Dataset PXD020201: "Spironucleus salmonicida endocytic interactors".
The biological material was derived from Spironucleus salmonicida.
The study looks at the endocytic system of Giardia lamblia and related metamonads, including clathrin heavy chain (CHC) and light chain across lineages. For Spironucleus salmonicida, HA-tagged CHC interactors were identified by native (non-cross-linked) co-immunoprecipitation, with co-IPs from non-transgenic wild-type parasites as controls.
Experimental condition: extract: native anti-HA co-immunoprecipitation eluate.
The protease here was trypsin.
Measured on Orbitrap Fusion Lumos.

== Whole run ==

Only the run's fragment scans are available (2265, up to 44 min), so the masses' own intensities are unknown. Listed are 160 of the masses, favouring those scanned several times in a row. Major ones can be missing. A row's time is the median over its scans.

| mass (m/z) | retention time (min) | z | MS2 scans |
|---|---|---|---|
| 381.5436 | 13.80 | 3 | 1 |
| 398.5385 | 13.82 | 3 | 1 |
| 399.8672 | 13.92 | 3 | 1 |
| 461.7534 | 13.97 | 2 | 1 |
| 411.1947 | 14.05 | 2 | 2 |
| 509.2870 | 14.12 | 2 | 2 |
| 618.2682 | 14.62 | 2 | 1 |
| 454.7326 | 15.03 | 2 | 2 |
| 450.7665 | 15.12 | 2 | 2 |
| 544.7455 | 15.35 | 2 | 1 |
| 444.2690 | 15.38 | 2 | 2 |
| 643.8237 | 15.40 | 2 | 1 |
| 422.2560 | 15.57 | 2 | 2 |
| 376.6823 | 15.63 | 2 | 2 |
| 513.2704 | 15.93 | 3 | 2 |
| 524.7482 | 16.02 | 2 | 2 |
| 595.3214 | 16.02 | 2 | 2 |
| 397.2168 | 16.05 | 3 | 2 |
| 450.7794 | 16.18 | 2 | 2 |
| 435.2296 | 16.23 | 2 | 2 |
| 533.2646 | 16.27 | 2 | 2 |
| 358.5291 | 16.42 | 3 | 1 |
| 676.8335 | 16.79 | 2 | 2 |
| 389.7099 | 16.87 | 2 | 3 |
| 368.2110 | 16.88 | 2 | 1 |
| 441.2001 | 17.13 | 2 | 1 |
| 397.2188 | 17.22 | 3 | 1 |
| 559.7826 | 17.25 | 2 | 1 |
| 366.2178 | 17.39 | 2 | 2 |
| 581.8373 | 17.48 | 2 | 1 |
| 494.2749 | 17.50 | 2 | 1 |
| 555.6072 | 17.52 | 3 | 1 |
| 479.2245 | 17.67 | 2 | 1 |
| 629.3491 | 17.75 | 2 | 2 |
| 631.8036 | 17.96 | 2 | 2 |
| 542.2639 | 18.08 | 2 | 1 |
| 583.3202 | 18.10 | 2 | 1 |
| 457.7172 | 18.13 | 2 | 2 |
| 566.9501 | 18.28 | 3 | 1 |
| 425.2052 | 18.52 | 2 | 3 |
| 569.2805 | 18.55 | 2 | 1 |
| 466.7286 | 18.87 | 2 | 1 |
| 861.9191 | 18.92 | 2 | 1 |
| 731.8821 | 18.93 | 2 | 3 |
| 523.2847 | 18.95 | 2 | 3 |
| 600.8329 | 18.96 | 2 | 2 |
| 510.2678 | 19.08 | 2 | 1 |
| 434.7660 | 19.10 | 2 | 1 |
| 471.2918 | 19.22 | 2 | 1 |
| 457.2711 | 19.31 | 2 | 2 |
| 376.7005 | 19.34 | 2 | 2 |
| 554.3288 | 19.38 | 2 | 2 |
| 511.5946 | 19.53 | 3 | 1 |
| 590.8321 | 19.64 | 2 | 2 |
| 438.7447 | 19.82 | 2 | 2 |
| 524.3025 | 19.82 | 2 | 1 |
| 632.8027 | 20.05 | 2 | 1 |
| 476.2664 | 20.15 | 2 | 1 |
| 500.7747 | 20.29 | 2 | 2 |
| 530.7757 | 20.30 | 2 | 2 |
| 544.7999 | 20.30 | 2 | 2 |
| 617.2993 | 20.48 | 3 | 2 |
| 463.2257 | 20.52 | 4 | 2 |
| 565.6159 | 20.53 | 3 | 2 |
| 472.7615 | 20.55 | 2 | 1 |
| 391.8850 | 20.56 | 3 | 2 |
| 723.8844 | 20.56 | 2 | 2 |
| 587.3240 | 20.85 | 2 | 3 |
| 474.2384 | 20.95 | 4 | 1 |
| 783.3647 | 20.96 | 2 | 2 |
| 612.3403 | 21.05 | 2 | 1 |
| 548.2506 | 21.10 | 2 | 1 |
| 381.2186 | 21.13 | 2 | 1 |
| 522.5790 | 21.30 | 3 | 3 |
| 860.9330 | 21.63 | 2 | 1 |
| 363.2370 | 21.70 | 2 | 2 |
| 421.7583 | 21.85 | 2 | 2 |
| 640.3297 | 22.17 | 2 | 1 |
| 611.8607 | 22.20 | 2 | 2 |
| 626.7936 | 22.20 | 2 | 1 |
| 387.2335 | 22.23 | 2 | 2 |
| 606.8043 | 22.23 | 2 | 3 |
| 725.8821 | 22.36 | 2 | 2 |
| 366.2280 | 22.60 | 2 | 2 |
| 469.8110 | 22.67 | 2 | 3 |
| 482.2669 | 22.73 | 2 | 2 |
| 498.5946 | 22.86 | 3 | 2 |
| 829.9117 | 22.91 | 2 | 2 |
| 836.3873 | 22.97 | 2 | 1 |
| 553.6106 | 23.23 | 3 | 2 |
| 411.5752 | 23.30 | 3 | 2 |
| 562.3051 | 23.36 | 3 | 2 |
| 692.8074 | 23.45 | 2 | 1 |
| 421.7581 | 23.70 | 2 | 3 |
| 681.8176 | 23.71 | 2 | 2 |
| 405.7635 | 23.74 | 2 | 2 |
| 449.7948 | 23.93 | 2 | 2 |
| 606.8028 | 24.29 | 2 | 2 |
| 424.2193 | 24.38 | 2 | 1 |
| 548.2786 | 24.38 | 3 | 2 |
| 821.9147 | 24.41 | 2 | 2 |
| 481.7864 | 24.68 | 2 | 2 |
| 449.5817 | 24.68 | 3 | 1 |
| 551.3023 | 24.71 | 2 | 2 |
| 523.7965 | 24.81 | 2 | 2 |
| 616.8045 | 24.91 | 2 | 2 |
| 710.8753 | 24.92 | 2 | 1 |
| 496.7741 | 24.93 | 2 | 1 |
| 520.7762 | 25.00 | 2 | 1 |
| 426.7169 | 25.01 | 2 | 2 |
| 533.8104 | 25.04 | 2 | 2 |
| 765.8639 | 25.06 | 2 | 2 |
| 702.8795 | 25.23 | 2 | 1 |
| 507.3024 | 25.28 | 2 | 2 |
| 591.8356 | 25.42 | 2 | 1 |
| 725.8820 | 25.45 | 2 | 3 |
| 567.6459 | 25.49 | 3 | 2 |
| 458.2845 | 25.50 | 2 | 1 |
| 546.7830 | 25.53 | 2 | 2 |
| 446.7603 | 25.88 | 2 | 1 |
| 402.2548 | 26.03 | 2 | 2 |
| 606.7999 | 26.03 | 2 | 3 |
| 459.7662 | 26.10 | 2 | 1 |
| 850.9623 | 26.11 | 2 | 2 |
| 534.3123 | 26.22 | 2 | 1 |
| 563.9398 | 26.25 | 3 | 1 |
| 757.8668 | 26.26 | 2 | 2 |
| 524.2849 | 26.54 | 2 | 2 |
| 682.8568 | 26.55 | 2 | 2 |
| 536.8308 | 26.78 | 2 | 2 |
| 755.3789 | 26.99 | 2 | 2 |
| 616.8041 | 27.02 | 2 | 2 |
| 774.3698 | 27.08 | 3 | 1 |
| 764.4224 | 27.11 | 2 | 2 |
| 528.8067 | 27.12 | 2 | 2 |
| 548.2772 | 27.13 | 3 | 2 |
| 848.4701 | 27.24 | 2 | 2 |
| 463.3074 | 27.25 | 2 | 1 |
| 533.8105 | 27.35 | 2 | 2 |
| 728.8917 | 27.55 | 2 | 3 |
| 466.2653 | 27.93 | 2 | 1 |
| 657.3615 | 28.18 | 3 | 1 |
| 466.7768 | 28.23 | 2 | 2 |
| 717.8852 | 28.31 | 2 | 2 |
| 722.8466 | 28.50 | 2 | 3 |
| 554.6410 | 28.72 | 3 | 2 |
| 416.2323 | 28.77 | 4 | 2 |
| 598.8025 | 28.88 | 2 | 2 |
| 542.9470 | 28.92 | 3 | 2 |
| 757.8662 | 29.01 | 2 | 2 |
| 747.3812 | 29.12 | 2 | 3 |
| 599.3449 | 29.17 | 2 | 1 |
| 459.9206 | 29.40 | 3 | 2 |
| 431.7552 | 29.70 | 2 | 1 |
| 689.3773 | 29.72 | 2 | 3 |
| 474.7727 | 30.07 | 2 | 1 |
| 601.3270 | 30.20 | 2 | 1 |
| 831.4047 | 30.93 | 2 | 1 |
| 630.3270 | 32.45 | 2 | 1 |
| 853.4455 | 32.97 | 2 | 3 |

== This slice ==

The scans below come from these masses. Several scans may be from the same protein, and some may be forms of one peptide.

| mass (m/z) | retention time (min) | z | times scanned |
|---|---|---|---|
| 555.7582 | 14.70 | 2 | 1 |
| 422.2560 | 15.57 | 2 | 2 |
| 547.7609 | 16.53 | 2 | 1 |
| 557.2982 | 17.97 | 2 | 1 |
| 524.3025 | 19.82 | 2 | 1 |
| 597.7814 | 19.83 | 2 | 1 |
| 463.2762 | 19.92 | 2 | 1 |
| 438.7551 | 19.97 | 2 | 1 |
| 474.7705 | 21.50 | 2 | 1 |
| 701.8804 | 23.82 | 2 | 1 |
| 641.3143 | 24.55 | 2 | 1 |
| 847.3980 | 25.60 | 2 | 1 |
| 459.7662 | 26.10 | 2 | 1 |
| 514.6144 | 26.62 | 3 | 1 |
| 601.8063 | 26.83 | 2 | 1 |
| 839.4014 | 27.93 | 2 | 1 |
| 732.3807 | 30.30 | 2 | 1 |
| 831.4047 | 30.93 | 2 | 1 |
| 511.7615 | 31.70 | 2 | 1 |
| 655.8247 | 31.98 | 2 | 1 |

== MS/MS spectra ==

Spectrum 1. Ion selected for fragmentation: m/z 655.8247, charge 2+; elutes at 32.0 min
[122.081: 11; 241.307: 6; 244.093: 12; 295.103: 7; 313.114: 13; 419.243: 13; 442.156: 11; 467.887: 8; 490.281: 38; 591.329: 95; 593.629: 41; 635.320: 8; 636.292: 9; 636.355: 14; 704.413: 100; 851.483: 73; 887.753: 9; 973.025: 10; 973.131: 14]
Interpretation: ESNEFLTAMLR
Posterior probability: 99%
From: Dynein heavy chain (SS50377_17131, V6LF91)
Assigned peaks:
mz,ion
419.24,y3+
490.28,y4+
591.33,y5+
704.41,y6+
851.48,y7+
313.11,b3-H2O+
442.16,b4-H2O+
244.09,internal NE

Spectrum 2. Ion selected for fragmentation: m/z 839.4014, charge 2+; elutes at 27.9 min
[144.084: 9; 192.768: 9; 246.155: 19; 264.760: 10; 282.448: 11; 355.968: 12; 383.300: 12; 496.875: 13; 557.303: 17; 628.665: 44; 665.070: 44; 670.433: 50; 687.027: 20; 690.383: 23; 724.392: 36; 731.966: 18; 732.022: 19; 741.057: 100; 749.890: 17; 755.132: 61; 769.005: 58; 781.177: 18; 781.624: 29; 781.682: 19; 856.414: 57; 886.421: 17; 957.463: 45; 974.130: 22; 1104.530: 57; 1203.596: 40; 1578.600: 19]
Interpretation: MPVM[Oxidation]VFTPSDVPDAR
Posterior probability: 80%
Could also be: M[Oxidation]PVMVFTPSDVPDAR (confidence 10%)
The fragments leave the site open.
From: Dynein heavy chain (SS50377_17131, V6LF91)
Assigned peaks for the first candidate:
mz,ion
246.16,y2+
557.30,y5+
856.41,y8+
957.46,y9+
1104.53,y10+
1203.60,y11+

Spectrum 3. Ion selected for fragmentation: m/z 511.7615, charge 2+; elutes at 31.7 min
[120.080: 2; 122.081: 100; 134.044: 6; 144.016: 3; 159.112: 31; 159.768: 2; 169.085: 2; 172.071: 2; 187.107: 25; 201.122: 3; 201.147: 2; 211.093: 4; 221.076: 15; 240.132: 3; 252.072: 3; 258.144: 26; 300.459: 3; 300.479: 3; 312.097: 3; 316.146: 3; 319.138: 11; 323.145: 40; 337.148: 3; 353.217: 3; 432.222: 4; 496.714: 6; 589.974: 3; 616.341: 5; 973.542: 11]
Interpretation: SVALFGNLSD
Posterior probability: 90%
From: Dynein heavy chain (SS50377_17131, V6LF91)
Assigned peaks:
mz,ion
134.04,y1+
221.08,y2+
187.11,b2+
258.14,b3+
316.15,y3-H2O+
240.13,b3-H2O+
353.22,b4-H2O+
159.11,a2+
319.14,internal FGN
432.22,internal LFGN
120.08,immonium F

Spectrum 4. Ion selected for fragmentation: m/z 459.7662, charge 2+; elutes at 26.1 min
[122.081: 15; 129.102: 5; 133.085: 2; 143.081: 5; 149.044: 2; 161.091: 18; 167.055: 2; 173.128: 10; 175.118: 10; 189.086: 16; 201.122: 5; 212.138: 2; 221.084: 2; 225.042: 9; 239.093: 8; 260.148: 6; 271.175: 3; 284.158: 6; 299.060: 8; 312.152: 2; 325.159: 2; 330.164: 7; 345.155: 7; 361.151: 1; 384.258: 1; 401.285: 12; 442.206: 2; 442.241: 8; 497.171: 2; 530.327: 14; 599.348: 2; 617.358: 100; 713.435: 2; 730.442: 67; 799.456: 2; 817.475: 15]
Interpretation: TSISELIR
Posterior probability: 99%
From: Dynein heavy chain (SS50377_17131, V6LF91)
Assigned peaks:
mz,ion
175.12,y1+
401.29,y3+
530.33,y4+
617.36,y5+
730.44,y6+
817.48,y7+
189.09,b2+
271.18,y2-NH3+
384.26,y3-NH3+
599.35,y5-H2O+
799.46,y7-H2O+
284.16,b3-H2O+
161.09,a2+
173.13,internal SI-CO
201.12,internal SI
312.15,internal ISE-H2O
330.16,internal ISE

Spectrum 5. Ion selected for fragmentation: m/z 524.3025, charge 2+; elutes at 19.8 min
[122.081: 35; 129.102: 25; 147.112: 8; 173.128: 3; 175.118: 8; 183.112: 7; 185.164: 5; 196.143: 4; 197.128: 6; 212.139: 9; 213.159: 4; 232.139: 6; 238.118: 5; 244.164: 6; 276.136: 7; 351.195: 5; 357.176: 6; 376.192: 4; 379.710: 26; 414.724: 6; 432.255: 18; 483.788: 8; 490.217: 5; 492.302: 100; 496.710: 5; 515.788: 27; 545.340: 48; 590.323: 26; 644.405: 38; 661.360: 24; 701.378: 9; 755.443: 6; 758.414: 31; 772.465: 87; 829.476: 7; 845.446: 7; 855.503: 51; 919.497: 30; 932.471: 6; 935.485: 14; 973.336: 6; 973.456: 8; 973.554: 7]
Interpretation: KM[Oxidation]QVLSLGR
Posterior probability: 99%
From: Dynein heavy chain (SS50377_17131, V6LF91)
Assigned peaks:
mz,ion
175.12,y1+
232.14,y2+
432.26,y4+
545.34,y5+
644.41,y6+
772.47,y7+
919.50,y8+
276.14,b2+
755.44,y7-NH3+
855.50,y8-CH4SO+
212.14,b2-CH4SO+
492.30,precursor-CH4SO++
515.79,precursor-NH3++
Likely co-fragmented peptide: LSSPATLNSR/2 at m/z 523.28, with y3+ 376.19, y5+ 590.32, y6+ 661.36, y7+ 758.41, y8+ 845.45, y9+ 932.47

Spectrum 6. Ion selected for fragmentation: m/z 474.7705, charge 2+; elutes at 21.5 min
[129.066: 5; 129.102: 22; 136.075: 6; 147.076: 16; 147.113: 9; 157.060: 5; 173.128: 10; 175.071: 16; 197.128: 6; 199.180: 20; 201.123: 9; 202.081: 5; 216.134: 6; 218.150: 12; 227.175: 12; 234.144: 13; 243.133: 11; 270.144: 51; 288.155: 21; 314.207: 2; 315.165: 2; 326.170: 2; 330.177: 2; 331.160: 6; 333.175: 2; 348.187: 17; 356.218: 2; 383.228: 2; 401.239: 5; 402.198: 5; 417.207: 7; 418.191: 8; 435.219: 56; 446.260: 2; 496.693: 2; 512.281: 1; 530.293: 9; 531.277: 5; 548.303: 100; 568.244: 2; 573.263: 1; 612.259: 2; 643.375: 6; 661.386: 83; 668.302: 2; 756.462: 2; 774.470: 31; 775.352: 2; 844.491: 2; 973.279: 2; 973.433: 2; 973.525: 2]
Interpretation: SSLLLSNSK
Posterior probability: 99%
From: Dynein heavy chain (SS50377_17131, V6LF91)
Assigned peaks:
mz,ion
147.11,y1+
234.14,y2+
348.19,y3+
435.22,y4+
548.30,y5+
661.39,y6+
774.47,y7+
175.07,b2+
288.16,b3+
401.24,b4+
129.10,y1-H2O+
216.13,y2-H2O+
330.18,y3-H2O+
331.16,y3-NH3+
417.21,y4-H2O+
418.19,y4-NH3+
530.29,y5-H2O+
531.28,y5-NH3+
643.38,y6-H2O+
756.46,y7-H2O+
157.06,b2-H2O+
270.14,b3-H2O+
383.23,b4-H2O+
147.08,a2+
173.13,internal SL-CO
199.18,internal LL-CO
201.12,internal SL
202.08,internal SN
227.18,internal LL
314.21,internal SLL
315.17,internal LSN
402.20,internal LSNS

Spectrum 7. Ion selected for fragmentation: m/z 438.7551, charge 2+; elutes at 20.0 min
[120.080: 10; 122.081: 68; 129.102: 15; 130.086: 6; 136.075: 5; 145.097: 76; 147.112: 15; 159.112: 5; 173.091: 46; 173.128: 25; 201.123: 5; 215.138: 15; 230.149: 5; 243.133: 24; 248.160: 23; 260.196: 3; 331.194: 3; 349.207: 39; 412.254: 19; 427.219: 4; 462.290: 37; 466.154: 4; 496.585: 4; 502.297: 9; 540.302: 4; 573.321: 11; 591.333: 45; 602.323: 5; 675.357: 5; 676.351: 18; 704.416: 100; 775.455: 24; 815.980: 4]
Interpretation: TALEITTK
Posterior probability: 99%
From: Dynein heavy chain (SS50377_17131, V6LF91)
Assigned peaks:
mz,ion
147.11,y1+
248.16,y2+
349.21,y3+
462.29,y4+
591.33,y5+
704.42,y6+
775.46,y7+
173.09,b2+
129.10,y1-H2O+
130.09,y1-NH3+
230.15,y2-H2O+
331.19,y3-H2O+
573.32,y5-H2O+
145.10,a2+
215.14,internal IT
243.13,internal LE

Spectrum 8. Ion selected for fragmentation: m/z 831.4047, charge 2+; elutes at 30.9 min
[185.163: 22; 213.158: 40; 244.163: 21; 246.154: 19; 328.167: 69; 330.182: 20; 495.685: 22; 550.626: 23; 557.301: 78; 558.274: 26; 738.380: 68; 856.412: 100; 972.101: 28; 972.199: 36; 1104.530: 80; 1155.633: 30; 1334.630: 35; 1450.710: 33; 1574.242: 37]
Interpretation: MPVMVFTPSDVPDAR
Posterior probability: 90%
From: Dynein heavy chain (SS50377_17131, V6LF91)
Assigned peaks:
mz,ion
246.15,y2+
557.30,y5+
856.41,y8+
1104.53,y10+
1334.63,y12+
328.17,b3+
558.27,b5+
330.18,internal VMV

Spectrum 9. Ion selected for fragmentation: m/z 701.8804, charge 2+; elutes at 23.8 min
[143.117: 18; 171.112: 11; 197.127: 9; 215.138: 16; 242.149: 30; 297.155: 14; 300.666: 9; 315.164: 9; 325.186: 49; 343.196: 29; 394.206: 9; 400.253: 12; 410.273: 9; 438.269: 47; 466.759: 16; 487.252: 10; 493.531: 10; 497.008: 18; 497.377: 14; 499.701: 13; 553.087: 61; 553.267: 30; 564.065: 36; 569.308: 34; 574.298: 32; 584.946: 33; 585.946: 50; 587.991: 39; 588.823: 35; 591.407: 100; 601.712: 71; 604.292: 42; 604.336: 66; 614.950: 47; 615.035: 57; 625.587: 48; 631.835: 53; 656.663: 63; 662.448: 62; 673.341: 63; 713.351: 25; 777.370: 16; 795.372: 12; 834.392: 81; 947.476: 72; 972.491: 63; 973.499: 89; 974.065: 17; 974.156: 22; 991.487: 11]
Interpretation: GAITIIGGGDSATAAK
Posterior probability: 90%
From: Phosphoglycerate kinase (SS50377_11033, V6LVR5)
Assigned peaks:
mz,ion
777.37,y9+
834.39,y10+
947.48,y11+
242.15,b3+
343.20,b4+
325.19,b4-H2O+
438.27,b5-H2O+

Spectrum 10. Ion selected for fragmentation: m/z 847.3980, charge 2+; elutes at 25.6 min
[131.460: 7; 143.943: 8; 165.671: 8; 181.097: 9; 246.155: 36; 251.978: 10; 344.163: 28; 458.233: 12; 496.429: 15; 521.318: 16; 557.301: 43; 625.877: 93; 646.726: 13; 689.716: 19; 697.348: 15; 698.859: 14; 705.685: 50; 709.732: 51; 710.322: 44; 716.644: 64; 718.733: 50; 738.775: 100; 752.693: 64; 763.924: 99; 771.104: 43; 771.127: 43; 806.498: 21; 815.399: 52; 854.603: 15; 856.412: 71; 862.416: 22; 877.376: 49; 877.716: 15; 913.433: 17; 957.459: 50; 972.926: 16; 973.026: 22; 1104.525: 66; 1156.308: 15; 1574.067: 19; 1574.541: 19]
Relative to scan 8, the neutral mass is about 31.99 Da heavier. Recurring here: scan 8's y2+, y5+, y8+ and y10+.
Interpretation: M[Oxidation]PVM[Oxidation]VFTPSDVPDAR
Posterior probability: 99%
From: Dynein heavy chain (SS50377_17131, V6LF91)
Assigned peaks:
mz,ion
246.16,y2+
458.23,y4+
557.30,y5+
856.41,y8+
957.46,y9+
1104.53,y10+
344.16,b3+
181.10,b2-CH4SO+
815.40,precursor-CH4SO++

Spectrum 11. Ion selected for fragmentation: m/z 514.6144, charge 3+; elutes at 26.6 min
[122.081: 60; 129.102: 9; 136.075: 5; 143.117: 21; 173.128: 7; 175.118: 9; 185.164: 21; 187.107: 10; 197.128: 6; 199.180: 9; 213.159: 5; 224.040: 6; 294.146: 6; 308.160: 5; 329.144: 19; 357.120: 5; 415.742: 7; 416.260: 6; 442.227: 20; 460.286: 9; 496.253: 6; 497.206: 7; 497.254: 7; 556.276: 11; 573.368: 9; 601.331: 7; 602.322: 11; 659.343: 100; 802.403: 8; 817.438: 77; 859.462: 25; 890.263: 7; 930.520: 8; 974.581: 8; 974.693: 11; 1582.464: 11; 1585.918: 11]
Interpretation: AEQLIQSLGGEQIR
Posterior probability: 99%
From: Dynein heavy chain (SS50377_17131, V6LF91)
Assigned peaks:
mz,ion
175.12,y1+
416.26,y3+
602.32,y5+
659.34,y6+
859.46,y8+
329.14,b3+
442.23,b4+
Likely co-fragmented peptide: VLDELTLAR/2 at m/z 515.30, with b2+ 213.16, y4+ 460.29, y5+ 573.37, y7+ 817.44, y8+ 930.52

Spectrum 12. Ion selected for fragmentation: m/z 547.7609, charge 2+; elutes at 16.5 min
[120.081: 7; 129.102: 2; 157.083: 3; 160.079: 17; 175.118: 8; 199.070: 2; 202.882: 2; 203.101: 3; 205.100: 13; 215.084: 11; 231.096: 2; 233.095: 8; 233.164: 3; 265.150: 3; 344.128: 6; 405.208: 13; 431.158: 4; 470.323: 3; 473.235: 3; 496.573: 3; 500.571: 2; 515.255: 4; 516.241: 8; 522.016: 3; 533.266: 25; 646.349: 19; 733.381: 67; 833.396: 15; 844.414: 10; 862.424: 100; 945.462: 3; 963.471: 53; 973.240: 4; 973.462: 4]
Interpretation: MTESLQTER
Posterior probability: 99%
From: Dynein heavy chain (SS50377_17131, V6LF91)
Assigned peaks:
mz,ion
175.12,y1+
405.21,y3+
533.27,y4+
646.35,y5+
733.38,y6+
862.42,y7+
963.47,y8+
233.10,b2+
515.26,y4-H2O+
516.24,y4-NH3+
844.41,y7-H2O+
945.46,y8-H2O+
473.24,y8-H2O++
215.08,b2-H2O+
344.13,b3-H2O+
431.16,b4-H2O+
205.10,a2+
203.10,internal TE-CO
231.10,internal TE

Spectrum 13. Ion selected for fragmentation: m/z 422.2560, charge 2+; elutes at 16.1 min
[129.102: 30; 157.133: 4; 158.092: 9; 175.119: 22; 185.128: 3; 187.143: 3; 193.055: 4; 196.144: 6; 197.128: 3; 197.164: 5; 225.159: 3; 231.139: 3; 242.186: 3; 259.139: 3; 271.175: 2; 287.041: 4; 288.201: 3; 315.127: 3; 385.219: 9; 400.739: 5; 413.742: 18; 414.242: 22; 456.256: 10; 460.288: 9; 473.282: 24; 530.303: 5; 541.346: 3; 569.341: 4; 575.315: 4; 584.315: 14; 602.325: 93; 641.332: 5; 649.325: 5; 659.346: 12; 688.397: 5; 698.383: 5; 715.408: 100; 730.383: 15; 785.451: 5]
Interpretation: KLENALR
Posterior probability: 99%
From: Dynein heavy chain (SS50377_17131, V6LF91)
Assigned peaks:
mz,ion
175.12,y1+
288.20,y2+
473.28,y4+
602.33,y5+
715.41,y6+
242.19,b2+
158.09,y1-NH3+
271.18,y2-NH3+
456.26,y4-NH3+
584.32,y5-H2O+
698.38,y6-NH3+
225.16,b2-NH3+
413.74,precursor-NH3++
157.13,internal AL-CO
185.13,internal AL
315.13,internal ENA

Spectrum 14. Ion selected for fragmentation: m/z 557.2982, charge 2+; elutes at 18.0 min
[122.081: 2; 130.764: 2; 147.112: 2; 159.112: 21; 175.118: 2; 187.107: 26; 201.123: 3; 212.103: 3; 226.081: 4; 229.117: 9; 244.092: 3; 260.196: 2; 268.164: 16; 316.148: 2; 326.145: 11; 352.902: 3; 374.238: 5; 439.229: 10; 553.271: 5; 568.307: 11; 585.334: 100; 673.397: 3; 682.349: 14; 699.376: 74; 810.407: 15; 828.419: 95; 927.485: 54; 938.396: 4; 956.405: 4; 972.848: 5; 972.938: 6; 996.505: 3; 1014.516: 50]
Interpretation: VSVENPNNLK
Posterior probability: 99%
From: Dynein heavy chain (SS50377_17131, V6LF91)
Assigned peaks:
mz,ion
147.11,y1+
260.20,y2+
374.24,y3+
585.33,y5+
699.38,y6+
828.42,y7+
927.49,y8+
1014.52,y9+
187.11,b2+
568.31,y5-NH3+
682.35,y6-NH3+
810.41,y7-H2O+
996.51,y9-H2O+
268.16,b3-H2O+
159.11,a2+
201.12,internal VE-CO
212.10,internal NP
226.08,internal EN-H2O
229.12,internal VE
244.09,internal EN
316.15,internal SVE
326.15,internal NPN
439.23,internal PNNL

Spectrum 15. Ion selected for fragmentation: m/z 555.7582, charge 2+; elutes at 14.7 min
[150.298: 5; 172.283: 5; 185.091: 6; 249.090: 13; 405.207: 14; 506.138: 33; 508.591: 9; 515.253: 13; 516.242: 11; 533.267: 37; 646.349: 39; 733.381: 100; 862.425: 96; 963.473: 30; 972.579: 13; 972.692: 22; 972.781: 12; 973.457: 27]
Relative to scan 12, this peptide measures about 15.99 Da heavier. Shared peaks include scan 12's y3+, y4+, y5+, y6+, y7+ and y8+. Moved by the same mass: scan 12's b2+ to 249.09.
Interpretation: M[Oxidation]TESLQTER
Posterior probability: 99%
From: Dynein heavy chain (SS50377_17131, V6LF91)
Assigned peaks:
mz,ion
405.21,y3+
533.27,y4+
646.35,y5+
733.38,y6+
862.43,y7+
963.47,y8+
249.09,b2+
515.25,y4-H2O+
516.24,y4-NH3+
185.09,b2-CH4SO+

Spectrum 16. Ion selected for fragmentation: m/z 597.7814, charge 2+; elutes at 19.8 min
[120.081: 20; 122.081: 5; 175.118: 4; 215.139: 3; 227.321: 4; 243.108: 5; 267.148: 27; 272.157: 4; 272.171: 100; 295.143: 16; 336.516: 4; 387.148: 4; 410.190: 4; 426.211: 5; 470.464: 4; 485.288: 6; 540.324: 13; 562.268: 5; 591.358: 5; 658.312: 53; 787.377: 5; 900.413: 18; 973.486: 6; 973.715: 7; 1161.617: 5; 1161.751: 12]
Interpretation: FFNQPSSDPR
Posterior probability: 90%
From: EF-hand domain-containing protein (SS50377_10286, V6M015)
Assigned peaks:
mz,ion
175.12,y1+
272.17,y2+
658.31,y6+
900.41,y8+
295.14,b2+
267.15,a2+
243.11,internal NQ
387.15,internal PSSD
120.08,immonium F

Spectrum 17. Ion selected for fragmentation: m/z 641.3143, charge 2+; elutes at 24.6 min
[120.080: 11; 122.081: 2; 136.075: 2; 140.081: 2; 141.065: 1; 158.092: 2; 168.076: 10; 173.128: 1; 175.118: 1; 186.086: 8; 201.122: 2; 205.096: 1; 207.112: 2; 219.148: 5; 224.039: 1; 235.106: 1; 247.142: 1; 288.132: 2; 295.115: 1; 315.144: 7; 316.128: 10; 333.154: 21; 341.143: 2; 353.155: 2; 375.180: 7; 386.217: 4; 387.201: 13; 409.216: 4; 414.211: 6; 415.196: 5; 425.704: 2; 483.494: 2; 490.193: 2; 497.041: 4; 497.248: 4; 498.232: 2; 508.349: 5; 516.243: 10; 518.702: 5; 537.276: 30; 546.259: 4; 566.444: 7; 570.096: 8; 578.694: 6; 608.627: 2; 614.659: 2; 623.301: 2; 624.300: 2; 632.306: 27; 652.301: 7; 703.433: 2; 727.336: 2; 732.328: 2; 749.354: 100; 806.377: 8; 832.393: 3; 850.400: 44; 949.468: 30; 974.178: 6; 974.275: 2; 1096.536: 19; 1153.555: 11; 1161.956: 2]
Interpretation: QGFVTPDQFSR
Posterior probability: 99%
From: EF-hand domain-containing protein (SS50377_10286, V6M015)
Assigned peaks:
mz,ion
175.12,y1+
409.22,y3+
537.28,y4+
652.30,y5+
749.35,y6+
375.18,y6++
850.40,y7+
425.70,y7++
949.47,y8+
1096.54,y9+
1153.56,y10+
186.09,b2+
333.15,b3+
732.33,y6-NH3+
832.39,y7-H2O+
168.08,b2-H2O+
315.14,b3-H2O+
316.13,b3-NH3+
414.21,b4-H2O+
415.20,b4-NH3+
516.24,b5-NH3+
727.34,b7-H2O+
158.09,a2+
632.31,precursor-H2O++
173.13,internal VT-CO
201.12,internal VT
205.10,internal GF
207.11,internal FS-CO
219.15,internal FV-CO
235.11,internal FS
247.14,internal FV
341.14,internal PDQ
120.08,immonium F

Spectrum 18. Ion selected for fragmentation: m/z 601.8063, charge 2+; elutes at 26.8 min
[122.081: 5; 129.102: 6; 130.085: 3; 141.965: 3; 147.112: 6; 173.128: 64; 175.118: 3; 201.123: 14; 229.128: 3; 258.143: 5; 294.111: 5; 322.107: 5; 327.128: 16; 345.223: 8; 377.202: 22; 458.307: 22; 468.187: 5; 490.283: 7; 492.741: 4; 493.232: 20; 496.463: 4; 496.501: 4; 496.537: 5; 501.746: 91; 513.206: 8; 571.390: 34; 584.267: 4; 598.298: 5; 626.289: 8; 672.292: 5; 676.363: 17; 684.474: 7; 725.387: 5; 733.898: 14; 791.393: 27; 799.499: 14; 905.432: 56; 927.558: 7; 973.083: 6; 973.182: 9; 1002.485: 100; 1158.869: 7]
Interpretation: SIPNDWLTEK
Posterior probability: 99%
From: Dynein heavy chain (SS50377_17131, V6LF91)
Assigned peaks:
mz,ion
147.11,y1+
377.20,y3+
490.28,y4+
676.36,y5+
791.39,y6+
905.43,y7+
1002.49,y8+
501.75,y8++
201.12,b2+
129.10,y1-H2O+
130.09,y1-NH3+
258.14,y2-H2O+
492.74,y8-H2O++
493.23,y8-NH3++
173.13,a2+
327.13,internal PND
513.21,internal PNDW
626.29,internal PNDWL

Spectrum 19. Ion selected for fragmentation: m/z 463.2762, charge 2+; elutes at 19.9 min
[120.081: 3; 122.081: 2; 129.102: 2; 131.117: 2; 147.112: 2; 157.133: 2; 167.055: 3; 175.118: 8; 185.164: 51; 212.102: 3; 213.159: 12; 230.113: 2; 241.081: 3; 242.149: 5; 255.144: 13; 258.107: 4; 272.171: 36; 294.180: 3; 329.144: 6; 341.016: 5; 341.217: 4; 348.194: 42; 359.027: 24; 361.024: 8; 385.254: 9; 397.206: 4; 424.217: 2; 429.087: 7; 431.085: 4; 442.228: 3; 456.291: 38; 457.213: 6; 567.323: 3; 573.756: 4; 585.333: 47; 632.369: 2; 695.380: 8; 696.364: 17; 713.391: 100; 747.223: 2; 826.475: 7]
Interpretation: VIQEAIPR
Posterior probability: 99%
From: Dynein heavy chain (SS50377_17131, V6LF91)
Assigned peaks:
mz,ion
175.12,y1+
272.17,y2+
385.25,y3+
456.29,y4+
585.33,y5+
713.39,y6+
826.48,y7+
213.16,b2+
341.22,b3+
255.14,y2-NH3+
567.32,y5-H2O+
695.38,y6-H2O+
696.36,y6-NH3+
348.19,y6-H2O++
185.16,a2+
230.11,internal QE-CO
242.15,internal IQ
258.11,internal QE
329.14,internal QEA
442.23,internal IQEA

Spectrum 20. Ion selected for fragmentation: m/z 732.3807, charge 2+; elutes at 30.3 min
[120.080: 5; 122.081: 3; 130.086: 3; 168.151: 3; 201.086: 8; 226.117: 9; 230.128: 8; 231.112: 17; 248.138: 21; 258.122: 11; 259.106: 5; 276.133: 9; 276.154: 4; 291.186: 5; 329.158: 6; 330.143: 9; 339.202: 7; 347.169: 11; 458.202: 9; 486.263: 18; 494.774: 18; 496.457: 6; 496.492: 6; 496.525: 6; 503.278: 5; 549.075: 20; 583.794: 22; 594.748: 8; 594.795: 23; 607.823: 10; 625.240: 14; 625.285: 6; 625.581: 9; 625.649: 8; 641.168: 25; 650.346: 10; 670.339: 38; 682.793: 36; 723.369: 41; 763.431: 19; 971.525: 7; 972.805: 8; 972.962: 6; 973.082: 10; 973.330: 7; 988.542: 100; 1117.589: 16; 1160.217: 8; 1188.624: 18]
Interpretation: QFAEPQIFNLEK
Posterior probability: 99%
From: Dynein heavy chain (SS50377_17131, V6LF91)
Assigned peaks:
mz,ion
276.15,y2+
503.28,y4+
650.35,y5+
763.43,y6+
988.54,y8+
494.77,y8++
1117.59,y9+
1188.62,y10+
276.13,b2+
347.17,b3+
130.09,y1-NH3+
971.53,y8-NH3+
486.26,y8-NH3++
258.12,b2-H2O+
259.11,b2-NH3+
329.16,b3-H2O+
330.14,b3-NH3+
458.20,b4-H2O+
248.14,a2+
723.37,precursor-H2O++
201.09,internal AE
226.12,internal PQ
339.20,internal PQI
120.08,immonium F

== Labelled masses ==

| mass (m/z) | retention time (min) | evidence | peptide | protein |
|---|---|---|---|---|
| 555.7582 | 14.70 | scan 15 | M[Oxidation]TESLQTER | Dynein heavy chain (V6LF91) |
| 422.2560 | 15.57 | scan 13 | KLENALR | Dynein heavy chain (V6LF91) |
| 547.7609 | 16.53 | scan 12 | MTESLQTER | Dynein heavy chain (V6LF91) |
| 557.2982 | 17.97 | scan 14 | VSVENPNNLK | Dynein heavy chain (V6LF91) |
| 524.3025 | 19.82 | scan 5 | KM[Oxidation]QVLSLGR | Dynein heavy chain (V6LF91) |
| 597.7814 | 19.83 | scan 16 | FFNQPSSDPR | EF-hand domain-containing protein (V6M015) |
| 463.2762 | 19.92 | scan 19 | VIQEAIPR | Dynein heavy chain (V6LF91) |
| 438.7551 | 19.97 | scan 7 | TALEITTK | Dynein heavy chain (V6LF91) |
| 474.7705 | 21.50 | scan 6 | SSLLLSNSK | Dynein heavy chain (V6LF91) |
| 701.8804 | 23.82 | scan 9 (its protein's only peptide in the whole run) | GAITIIGGGDSATAAK | Phosphoglycerate kinase (V6LVR5) (rests on one peptide) |
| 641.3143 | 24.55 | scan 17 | QGFVTPDQFSR | EF-hand domain-containing protein (V6M015) |
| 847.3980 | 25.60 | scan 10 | M[Oxidation]PVM[Oxidation]VFTPSDVPDAR | Dynein heavy chain (V6LF91) |
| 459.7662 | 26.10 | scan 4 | TSISELIR | Dynein heavy chain (V6LF91) |
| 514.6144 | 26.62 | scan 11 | AEQLIQSLGGEQIR | Dynein heavy chain (V6LF91) |
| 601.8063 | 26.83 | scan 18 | SIPNDWLTEK | Dynein heavy chain (V6LF91) |
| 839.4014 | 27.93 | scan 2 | MPVM[Oxidation]VFTPSDVPDAR (site uncertain) | Dynein heavy chain (V6LF91) |
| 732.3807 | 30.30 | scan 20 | QFAEPQIFNLEK | Dynein heavy chain (V6LF91) |
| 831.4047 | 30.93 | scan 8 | MPVMVFTPSDVPDAR | Dynein heavy chain (V6LF91) |
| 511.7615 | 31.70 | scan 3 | SVALFGNLSD | Dynein heavy chain (V6LF91) |
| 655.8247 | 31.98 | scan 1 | ESNEFLTAMLR | Dynein heavy chain (V6LF91) |

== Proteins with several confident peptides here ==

- Scans 1, 2, 3, 4, 5, 6, 7, 8, 10, 11, 12, 13, 14, 15, 18, 19 and 20: 14 peptides of Dynein heavy chain (SS50377_17131, V6LF91). These scans cover residues 3540-3553, 3686-3692, 3791-3799, 3838-3854, 3976-3985, 4070-4081, 4118-4126, 4202-4211, 4394-4404, 4477-4484, 4630-4637, 4643-4657 and 4704-4713 of its 4713 residues.
- Scans 16 and 17: 2 peptides of EF-hand domain-containing protein (SS50377_10286, V6M015). These scans cover residues 85-94 and 790-800 of its 983 residues.